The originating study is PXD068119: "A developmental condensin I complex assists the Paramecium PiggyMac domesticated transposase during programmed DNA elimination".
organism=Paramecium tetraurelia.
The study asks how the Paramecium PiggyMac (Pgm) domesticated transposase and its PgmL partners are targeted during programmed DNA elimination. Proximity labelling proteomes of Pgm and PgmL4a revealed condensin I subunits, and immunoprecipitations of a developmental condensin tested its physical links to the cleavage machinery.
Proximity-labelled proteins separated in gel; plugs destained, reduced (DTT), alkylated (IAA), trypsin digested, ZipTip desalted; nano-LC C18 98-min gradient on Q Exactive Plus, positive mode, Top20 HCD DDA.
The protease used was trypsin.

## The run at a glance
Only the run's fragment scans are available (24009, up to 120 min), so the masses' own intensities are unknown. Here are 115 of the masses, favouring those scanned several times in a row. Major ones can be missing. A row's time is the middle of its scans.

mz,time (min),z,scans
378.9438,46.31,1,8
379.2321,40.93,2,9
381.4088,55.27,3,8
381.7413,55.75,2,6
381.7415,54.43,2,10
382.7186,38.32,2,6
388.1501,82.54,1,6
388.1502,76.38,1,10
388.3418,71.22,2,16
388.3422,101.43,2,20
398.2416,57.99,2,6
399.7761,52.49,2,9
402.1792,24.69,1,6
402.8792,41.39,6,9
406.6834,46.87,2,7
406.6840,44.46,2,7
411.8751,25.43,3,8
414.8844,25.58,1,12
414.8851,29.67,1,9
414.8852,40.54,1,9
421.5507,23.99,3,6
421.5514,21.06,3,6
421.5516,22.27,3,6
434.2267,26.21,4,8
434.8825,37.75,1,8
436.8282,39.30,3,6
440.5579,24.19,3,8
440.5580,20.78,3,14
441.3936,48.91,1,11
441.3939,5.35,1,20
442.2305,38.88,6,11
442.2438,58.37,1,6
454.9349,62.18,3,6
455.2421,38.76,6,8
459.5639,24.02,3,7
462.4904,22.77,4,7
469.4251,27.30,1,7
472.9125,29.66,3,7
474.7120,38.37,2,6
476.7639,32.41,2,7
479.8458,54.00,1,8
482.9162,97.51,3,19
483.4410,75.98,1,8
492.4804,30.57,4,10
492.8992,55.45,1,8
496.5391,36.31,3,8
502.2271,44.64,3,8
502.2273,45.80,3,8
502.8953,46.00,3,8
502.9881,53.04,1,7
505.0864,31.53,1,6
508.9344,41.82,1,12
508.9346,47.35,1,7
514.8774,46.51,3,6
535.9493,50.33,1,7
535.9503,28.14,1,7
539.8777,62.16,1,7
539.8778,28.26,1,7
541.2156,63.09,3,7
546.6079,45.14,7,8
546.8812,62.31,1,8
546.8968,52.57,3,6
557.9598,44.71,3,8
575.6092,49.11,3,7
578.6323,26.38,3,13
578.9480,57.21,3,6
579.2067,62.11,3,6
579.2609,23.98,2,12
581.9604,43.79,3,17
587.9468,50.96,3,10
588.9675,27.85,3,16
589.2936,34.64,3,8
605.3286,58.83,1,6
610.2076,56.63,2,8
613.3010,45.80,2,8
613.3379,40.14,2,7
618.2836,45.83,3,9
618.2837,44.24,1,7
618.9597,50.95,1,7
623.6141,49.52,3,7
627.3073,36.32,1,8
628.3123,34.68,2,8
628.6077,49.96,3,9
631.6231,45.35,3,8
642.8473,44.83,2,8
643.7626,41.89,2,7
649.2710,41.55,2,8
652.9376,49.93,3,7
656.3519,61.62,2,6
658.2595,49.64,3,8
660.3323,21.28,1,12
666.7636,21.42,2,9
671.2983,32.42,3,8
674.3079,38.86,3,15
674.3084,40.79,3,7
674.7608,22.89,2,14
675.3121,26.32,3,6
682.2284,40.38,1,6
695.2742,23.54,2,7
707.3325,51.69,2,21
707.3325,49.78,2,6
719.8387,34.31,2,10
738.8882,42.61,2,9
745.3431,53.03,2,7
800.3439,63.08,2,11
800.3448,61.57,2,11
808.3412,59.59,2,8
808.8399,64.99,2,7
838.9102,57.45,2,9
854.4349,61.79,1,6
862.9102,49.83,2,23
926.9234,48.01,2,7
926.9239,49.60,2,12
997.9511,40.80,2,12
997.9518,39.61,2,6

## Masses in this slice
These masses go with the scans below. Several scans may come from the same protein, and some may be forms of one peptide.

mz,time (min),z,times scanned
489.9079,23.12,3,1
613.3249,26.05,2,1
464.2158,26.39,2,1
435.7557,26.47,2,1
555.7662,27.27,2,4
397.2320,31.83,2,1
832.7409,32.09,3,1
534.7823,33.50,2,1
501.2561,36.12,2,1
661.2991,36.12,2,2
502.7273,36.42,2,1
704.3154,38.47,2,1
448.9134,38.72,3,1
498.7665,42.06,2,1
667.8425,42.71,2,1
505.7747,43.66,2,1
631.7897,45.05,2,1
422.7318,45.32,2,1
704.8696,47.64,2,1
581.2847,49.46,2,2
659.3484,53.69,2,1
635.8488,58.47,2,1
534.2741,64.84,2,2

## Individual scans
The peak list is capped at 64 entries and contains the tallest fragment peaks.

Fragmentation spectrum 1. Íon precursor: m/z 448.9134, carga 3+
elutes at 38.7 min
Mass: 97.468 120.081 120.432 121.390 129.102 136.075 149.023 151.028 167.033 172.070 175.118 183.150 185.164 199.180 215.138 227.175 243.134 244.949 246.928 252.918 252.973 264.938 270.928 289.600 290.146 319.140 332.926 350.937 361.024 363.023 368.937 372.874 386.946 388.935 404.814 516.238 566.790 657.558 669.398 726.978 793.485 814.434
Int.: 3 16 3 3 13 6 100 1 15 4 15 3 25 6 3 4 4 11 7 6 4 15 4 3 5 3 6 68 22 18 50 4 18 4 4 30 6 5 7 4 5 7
Ranked matches: none found

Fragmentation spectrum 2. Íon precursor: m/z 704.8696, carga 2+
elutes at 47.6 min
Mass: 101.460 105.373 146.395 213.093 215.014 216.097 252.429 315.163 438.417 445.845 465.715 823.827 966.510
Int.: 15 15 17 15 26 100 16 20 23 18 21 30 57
Ranked matches: {"TNVQSDELYVIK": "very likely"}
Source protein: Alpha-type protein kinase domain-containing protein (GSPATT00019117001, A0DPG8)
Fragment annotation:
216.097,b2
966.510,y8
315.163,b3

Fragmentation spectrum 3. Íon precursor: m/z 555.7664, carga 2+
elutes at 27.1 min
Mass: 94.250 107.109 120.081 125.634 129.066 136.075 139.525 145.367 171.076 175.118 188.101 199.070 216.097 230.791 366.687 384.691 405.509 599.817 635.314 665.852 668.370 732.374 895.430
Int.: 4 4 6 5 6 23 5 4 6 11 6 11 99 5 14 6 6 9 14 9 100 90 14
Ranked matches: {"TNYPAM[+15.9949]LER": "near certain"}
Source protein: ATP synthase subunit alpha (GSPATT00039376001, A0DB02)
Fragment annotation:
668.370,y6-CH4SO
216.097,b2
732.374,y6
136.075,immonium Y
366.687,y6++
895.430,y7
635.314,y5
175.118,y1
199.070,b2-NH3
188.101,a2

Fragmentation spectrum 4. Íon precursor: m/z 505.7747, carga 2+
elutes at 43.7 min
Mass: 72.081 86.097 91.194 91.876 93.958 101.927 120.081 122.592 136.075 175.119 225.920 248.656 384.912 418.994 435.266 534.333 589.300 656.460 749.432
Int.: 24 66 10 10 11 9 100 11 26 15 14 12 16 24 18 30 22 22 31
Ranked matches: {"FNSQVFIR": "very likely"}
Source protein: a variant or close relative of Polyadenylate-binding protein (GSPATT00030569001, A0BN15)
Fragment annotation:
120.081,immonium F
86.097,immonium L/I
749.432,y6
534.333,y4
72.081,immonium V
435.266,y3
175.119,y1

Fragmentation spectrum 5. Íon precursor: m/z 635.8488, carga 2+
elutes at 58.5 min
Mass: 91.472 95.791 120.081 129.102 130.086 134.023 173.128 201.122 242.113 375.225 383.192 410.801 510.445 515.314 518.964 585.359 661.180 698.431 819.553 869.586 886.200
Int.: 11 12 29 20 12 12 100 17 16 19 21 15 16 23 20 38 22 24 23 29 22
Ranked matches: {"SIENEIPIIDK": "very likely"}
Source protein: Phosphofructokinase domain-containing protein (GSPATT00020970001, A0DWB1)
Fragment annotation:
173.128,a2
585.359,y5
698.431,y6
129.102,y1-H2O
375.225,y3
201.122,b2
130.086,y1-NH3

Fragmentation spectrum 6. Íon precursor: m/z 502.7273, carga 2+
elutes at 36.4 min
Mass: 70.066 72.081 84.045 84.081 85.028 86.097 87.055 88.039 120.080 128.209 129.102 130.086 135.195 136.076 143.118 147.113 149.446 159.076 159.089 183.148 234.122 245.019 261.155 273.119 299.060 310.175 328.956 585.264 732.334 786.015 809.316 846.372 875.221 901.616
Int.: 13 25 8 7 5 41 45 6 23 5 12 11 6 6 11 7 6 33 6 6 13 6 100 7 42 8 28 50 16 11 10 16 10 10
Ranked matches: {"SANFGW[+31.9898]YK": "very likely"}
Source protein: Elongation factor 1-alpha (EF-1a, Q9U9C6)
Fragment annotation:
585.264,y4
87.055,immonium N
159.076,b2
120.080,immonium F
846.372,y6
732.334,y5
129.102,y1-H2O
130.086,y1-NH3
310.175,y2
84.081,immonium K-NH3
147.113,y1
273.119,b3
136.076,immonium Y
159.089,immonium W

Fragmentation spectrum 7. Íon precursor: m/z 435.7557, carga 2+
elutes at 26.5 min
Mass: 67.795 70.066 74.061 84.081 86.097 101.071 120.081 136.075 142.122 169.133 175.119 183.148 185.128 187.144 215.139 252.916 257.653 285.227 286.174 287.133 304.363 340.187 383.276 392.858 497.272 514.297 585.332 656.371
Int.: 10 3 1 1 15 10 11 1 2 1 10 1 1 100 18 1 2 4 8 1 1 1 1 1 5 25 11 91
Ranked matches: {"TIAAPIER": "very likely"}
Source protein: ADP/ATP translocase (GSPATT00003311001, A0DZ75)
Fragment annotation:
187.144,a2
656.371,y6
514.297,y4
215.139,b2
86.097,immonium L/I
585.332,y5
175.119,y1
286.174,b3
497.272,y4-NH3
70.066,immonium P
257.653,y4++
287.133,y2-NH3
340.187,internal-PIE
185.128,internal-IA
74.061,a1

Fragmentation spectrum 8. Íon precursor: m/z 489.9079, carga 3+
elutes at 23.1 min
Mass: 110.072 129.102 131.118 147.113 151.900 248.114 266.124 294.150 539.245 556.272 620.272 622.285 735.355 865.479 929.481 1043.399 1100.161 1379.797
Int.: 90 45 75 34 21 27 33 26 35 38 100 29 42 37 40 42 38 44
Ranked matches: {"LC[+57.0215]GAHPVIPNDM[+15.9949]K": "very likely"}
Source protein: Uncharacterized protein (GSPATT00032799001, A0BWN0)
Fragment annotation:
620.272,y5
110.072,immonium H
129.102,y1-H2O
735.355,b7
929.481,y8
556.272,y5-CH4SO
865.479,y8-CH4SO
539.245,b5
147.113,y1
266.124,internal-GAH
294.150,y2

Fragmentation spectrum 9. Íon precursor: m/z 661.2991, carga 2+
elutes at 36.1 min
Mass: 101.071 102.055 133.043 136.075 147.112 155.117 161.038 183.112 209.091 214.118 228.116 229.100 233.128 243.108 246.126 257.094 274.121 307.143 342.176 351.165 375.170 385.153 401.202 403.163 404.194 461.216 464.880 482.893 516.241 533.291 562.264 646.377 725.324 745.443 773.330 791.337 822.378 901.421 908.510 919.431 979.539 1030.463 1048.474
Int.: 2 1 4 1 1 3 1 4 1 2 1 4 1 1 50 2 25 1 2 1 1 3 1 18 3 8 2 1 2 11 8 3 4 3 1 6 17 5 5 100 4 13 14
Ranked matches: no reliable match

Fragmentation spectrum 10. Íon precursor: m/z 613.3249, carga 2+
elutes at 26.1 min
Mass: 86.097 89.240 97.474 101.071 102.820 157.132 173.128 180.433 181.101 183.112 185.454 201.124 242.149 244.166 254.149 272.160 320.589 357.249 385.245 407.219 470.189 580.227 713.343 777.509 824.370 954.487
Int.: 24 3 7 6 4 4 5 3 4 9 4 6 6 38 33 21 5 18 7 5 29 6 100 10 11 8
Ranked matches: {"LSAIQPEQDPK": "near certain"}
Source protein: Chromosome undetermined scaffold_1, whole genome shotgun sequence (GSPATT00000536001, Q6BGJ9)
Fragment annotation:
713.343,y6
244.166,y2
254.149,b3-H2O
470.189,internal-PEQD
86.097,immonium L/I
272.160,b3
357.249,a4
824.370,y7-NH3
183.112,b2-H2O
954.487,y8
385.245,b4
242.149,internal-IQ
201.124,b2
101.071,immonium Q
173.128,a2

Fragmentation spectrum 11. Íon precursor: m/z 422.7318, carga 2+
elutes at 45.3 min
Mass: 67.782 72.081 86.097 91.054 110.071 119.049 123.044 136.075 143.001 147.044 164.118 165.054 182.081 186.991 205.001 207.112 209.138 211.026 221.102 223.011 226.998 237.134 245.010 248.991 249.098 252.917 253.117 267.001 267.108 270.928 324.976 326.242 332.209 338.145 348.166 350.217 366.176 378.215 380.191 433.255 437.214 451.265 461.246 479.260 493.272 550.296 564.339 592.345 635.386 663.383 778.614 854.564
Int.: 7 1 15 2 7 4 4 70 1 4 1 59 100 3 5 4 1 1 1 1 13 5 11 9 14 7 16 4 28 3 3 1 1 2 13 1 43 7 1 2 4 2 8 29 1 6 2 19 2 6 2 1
Ranked matches: {"EHVLLAY": "very likely"}
Source protein: Elongation factor 1-alpha (EF-1a, Q9U9C6)
Fragment annotation:
182.081,y1
136.075,immonium Y
366.176,b3
479.260,b4
267.108,b2
592.345,b5
253.117,y2
86.097,immonium L/I
249.098,b2-H2O
348.166,b3-H2O
461.246,b4-H2O
110.071,immonium H
663.383,b6
237.134,internal-HV
635.386,a6
451.265,a4
72.081,immonium V
209.138,internal-HV-CO
350.217,internal-HVL
326.242,internal-VLL

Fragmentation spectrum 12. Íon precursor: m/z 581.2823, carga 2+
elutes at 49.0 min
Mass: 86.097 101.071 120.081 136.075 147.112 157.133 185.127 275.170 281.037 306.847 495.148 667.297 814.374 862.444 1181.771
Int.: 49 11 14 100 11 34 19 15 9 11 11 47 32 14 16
Ranked matches: {"ALYFGGYDAGK": "near certain"}
Source protein: ADP/ATP translocase (GSPATT00003311001, A0DZ75)
Fragment annotation:
136.075,immonium Y
86.097,immonium L/I
667.297,y7
157.133,a2
814.374,y8
185.127,b2
275.170,y3
120.081,immonium F
147.112,y1

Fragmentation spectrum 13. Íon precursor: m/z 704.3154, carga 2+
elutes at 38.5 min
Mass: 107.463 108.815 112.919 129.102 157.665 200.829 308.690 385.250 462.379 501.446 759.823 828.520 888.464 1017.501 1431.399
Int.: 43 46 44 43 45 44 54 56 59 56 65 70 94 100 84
Ranked matches: {"NEM[+15.9949]EC[+57.0215]LETPLR": "very likely"}
Source protein: Uncharacterized protein (GSPATT00032799001, A0BWN0)
Fragment annotation:
1017.501,y8
888.464,y7
385.250,y3

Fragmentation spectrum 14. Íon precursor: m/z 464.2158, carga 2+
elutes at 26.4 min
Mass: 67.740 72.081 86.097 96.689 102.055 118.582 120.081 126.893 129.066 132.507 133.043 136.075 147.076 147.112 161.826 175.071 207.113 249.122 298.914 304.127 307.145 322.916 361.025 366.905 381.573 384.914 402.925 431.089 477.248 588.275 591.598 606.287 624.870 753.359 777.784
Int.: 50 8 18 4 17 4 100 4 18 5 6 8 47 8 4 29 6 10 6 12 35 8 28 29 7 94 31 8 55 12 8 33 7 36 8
Ranked matches: {"SSFEGLC[+57.0215]K": "near certain"}
Source protein: Histidine kinase/HSP90-like ATPase domain-containing protein (GSPATT00027802001, A0BE04)
Fragment annotation:
120.081,immonium F
477.248,y4
147.076,a2
753.359,y6
307.145,y2
606.287,y5
175.071,b2
86.097,immonium L/I
102.055,immonium E
588.275,y5-H2O
304.127,b3-H2O
147.112,y1
133.043,immonium C(cam)

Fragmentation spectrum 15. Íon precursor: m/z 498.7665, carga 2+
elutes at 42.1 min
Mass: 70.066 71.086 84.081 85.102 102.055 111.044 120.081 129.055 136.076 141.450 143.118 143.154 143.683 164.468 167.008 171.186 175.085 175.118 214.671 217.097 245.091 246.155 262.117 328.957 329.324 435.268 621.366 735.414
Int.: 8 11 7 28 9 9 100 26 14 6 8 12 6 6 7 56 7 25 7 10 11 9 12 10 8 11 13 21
Ranked matches: {"FNNSVFIR": "very likely"}
Source protein: Polyadenylate-binding protein (GSPATT00030569001, A0BN15)
Fragment annotation:
120.081,immonium F
175.118,y1
735.414,y6
621.366,y5
262.117,b2
435.268,y3
245.091,b2-NH3

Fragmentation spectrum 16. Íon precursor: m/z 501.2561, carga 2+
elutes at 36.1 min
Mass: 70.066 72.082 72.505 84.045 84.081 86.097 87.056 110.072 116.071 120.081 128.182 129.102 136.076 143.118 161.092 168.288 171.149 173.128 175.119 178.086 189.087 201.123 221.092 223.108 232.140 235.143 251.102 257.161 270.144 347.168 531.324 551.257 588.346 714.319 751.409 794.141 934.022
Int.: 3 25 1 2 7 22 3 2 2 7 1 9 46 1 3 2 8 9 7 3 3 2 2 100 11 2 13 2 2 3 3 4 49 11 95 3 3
Ranked matches: {"SYYGSLGVR": "very likely"}
Source protein: RCC1-like domain-containing protein (GSPATT00004347001, A0BCI6)
Fragment annotation:
223.108,a2
751.409,y7
588.346,y6
136.076,immonium Y
72.082,immonium V
86.097,immonium L/I
251.102,b2
173.128,internal-SL-CO
175.119,y1
531.324,y5
257.161,y2-NH3
221.092,internal-YG
201.123,internal-SL

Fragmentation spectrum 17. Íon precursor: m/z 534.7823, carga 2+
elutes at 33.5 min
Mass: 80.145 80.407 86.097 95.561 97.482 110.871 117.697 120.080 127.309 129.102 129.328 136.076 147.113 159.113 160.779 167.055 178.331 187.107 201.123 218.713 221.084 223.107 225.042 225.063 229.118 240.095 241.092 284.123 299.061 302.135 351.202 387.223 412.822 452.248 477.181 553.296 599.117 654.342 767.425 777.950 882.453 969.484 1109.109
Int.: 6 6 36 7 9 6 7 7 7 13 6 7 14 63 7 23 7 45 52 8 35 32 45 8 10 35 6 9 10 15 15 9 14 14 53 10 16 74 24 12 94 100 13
Ranked matches: {"VSDITTTGFK": "near certain"}
Source protein: H-type lectin domain-containing protein (GSPATT00031567001, A0BS19)
Fragment annotation:
969.484,y9
882.453,y8
654.342,y6
159.113,a2
201.123,internal-DI-CO
187.107,b2
86.097,immonium L/I
767.425,y7
302.135,b3
351.202,y3
147.113,y1
452.248,y4
129.102,y1-H2O
553.296,y5
229.118,internal-DI
284.123,b3-H2O
120.080,immonium F

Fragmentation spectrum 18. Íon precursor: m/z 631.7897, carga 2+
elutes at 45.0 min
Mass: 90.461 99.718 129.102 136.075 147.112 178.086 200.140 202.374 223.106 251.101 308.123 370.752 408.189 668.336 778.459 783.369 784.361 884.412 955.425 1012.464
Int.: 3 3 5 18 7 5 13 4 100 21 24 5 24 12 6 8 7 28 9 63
Ranked matches: {"SYGATDFIC[+57.0215]TK": "near certain"}
Source protein: a variant or close relative of Enoyl reductase (ER) domain-containing protein (GSPATT00010437001, A0CTT6)
Fragment annotation:
223.106,a2
1012.464,y9
884.412,y7
308.123,b3
408.189,y3
251.101,b2
136.075,immonium Y
668.336,y5
783.369,y6
147.112,y1
129.102,y1-H2O

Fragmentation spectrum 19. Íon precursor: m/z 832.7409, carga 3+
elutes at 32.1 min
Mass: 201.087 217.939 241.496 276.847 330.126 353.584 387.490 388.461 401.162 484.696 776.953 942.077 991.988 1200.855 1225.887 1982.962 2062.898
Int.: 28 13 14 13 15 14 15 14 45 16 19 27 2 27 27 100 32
Ranked matches: {"AEEAIPETQEGEEGQEGQKPIVK": "toss-up"}
Source protein: Uncharacterized protein (GSPATT00032418001, A0BUG9), if the peptide is right
Fragment annotation:
1982.962,y18
401.162,b4
201.087,b2
330.126,b3
991.988,y18++

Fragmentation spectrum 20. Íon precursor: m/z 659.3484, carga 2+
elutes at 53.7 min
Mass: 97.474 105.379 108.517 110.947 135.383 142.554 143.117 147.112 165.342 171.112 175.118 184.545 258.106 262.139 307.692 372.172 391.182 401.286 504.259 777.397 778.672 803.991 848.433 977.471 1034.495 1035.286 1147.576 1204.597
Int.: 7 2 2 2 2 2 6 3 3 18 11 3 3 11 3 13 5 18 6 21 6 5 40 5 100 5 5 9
Ranked matches: {"LGIGEASSVLEDK": "near certain"}
Source protein: ATP synthase subunit alpha (GSPATT00039376001, A0DB02)
Fragment annotation:
1034.495,y10
848.433,y8
777.397,y7
171.112,b2
262.139,y2
1204.597,y12
143.117,a2
504.259,y4
391.182,y3
1147.576,y11
977.471,y9
258.106,internal-GEA
147.112,y1

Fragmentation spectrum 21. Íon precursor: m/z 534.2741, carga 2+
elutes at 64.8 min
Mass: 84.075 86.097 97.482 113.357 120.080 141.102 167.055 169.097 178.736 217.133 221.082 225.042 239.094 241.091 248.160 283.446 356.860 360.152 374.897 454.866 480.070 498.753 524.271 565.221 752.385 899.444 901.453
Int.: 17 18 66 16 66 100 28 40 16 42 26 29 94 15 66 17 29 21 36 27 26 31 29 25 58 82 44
Ranked matches: {"APFDLFETK": "near certain"}
Source protein: Histidine kinase/HSP90-like ATPase domain-containing protein (GSPATT00027802001, A0BE04)
Fragment annotation:
141.102,a2
899.444,y7
120.080,immonium F
248.160,y2
752.385,y6
169.097,b2
498.753,y8++
524.271,y4
360.152,internal-PFD
86.097,immonium L/I

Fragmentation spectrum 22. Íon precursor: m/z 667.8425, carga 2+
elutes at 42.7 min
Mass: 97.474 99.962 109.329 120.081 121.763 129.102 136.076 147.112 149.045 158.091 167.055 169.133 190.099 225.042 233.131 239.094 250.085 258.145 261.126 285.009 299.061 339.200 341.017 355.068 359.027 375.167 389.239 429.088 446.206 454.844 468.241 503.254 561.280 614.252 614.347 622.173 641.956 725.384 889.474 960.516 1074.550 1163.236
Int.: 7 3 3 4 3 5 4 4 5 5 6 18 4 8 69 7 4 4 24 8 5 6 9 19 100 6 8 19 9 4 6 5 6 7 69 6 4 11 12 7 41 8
Ranked matches: {"M[+15.9949]INAFQPQIEK": "near certain"}
Source protein: asparagine synthase (glutamine-hydrolyzing) (GSPATT00000284001, Q6BFY9)
Fragment annotation:
233.131,a2
614.347,y5
1074.550,y9
261.126,b2
889.474,y7
725.384,y6-NH3
446.206,b4
389.239,y3
960.516,y8
375.167,b3
468.241,internal-PQIE
339.200,internal-PQI
129.102,y1-H2O
147.112,y1
120.081,immonium F
258.145,y2-H2O

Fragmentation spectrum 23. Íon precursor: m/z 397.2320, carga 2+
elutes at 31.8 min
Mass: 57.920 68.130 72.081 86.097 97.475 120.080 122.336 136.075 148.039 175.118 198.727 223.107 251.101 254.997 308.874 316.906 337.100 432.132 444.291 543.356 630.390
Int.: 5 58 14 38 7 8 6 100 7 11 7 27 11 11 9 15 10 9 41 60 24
Ranked matches: {"YSVGIVR": "very likely"}
Source protein: Phosphofructokinase domain-containing protein (GSPATT00020970001, A0DWB1)
Fragment annotation:
136.075,immonium Y
543.356,y5
444.291,y4
86.097,immonium L/I
223.107,a2
630.390,y6
72.081,immonium V
251.101,b2
175.118,y1

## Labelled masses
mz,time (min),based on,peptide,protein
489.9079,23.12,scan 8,LC[+57.0215]GAHPVIPNDM[+15.9949]K,Uncharacterized protein (A0BWN0)
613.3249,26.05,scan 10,LSAIQPEQDPK,"Chromosome undetermined scaffold_1, whole genome shotgun sequence (Q6BGJ9)"
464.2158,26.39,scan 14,SSFEGLC[+57.0215]K,Histidine kinase/HSP90-like ATPase domain-containing protein (A0BE04)
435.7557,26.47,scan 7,TIAAPIER,ADP/ATP translocase (A0DZ75)
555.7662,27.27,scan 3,TNYPAM[+15.9949]LER,ATP synthase subunit alpha (A0DB02)
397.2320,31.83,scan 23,YSVGIVR,Phosphofructokinase domain-containing protein (A0DWB1)
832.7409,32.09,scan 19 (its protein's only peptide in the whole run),AEEAIPETQEGEEGQEGQKPIVK (uncertain),"Uncharacterized protein (A0BUG9), if the peptide is right (rests on one peptide)"
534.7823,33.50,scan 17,VSDITTTGFK,H-type lectin domain-containing protein (A0BS19)
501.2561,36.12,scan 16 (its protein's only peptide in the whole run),SYYGSLGVR,RCC1-like domain-containing protein (A0BCI6) (rests on one peptide)
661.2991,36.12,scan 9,not assigned,-
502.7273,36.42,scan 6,SANFGW[+31.9898]YK,EF-1a
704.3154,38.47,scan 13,NEM[+15.9949]EC[+57.0215]LETPLR,Uncharacterized protein (A0BWN0)
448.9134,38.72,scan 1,not assigned,-
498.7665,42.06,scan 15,FNNSVFIR,Polyadenylate-binding protein (A0BN15)
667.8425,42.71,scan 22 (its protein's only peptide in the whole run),M[+15.9949]INAFQPQIEK,asparagine synthase (glutamine-hydrolyzing) (Q6BFY9) (rests on one peptide)
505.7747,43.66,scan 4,FNSQVFIR,a variant or close relative of Polyadenylate-binding protein (A0BN15)
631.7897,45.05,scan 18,SYGATDFIC[+57.0215]TK,a variant or close relative of Enoyl reductase (ER) domain-containing protein (A0CTT6)
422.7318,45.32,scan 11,EHVLLAY,EF-1a
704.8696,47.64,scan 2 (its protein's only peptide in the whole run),TNVQSDELYVIK,Alpha-type protein kinase domain-containing protein (A0DPG8) (rests on one peptide)
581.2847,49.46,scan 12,ALYFGGYDAGK,ADP/ATP translocase (A0DZ75)
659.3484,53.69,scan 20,LGIGEASSVLEDK,ATP synthase subunit alpha (A0DB02)
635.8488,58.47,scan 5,SIENEIPIIDK,Phosphofructokinase domain-containing protein (A0DWB1)
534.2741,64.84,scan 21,APFDLFETK,Histidine kinase/HSP90-like ATPase domain-containing protein (A0BE04)

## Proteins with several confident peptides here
- Scans 3 and 20: 2 peptides of ATP synthase subunit alpha (GSPATT00039376001, A0DB02). These scans cover residues 25-37 and 496-504 of its 536 residues.
- Scans 4 and 15: 2 peptides of Polyadenylate-binding protein (GSPATT00030569001, A0BN15) or of its close relatives.
- Scans 5 and 23: 2 peptides of Phosphofructokinase domain-containing protein (GSPATT00020970001, A0DWB1). These scans cover residues 304-314 and 341-347 of its 545 residues.
- Scans 6 and 11: 2 peptides of Elongation factor 1-alpha (EF-1a, Q9U9C6). These scans cover residues 135-141 and 205-212 of its 437 residues.
- Scans 7 and 12: 2 peptides of ADP/ATP translocase (GSPATT00003311001, A0DZ75). These scans cover residues 28-35 and 192-202 of its 310 residues.
- Scans 8 and 13: 2 peptides of Uncharacterized protein (GSPATT00032799001, A0BWN0). These scans cover residues 791-803 and 835-845 of its 870 residues.
- Scans 14 and 21: 2 peptides of Histidine kinase/HSP90-like ATPase domain-containing protein (GSPATT00027802001, A0BE04). These scans cover residues 323-331 and 542-549 of its 708 residues.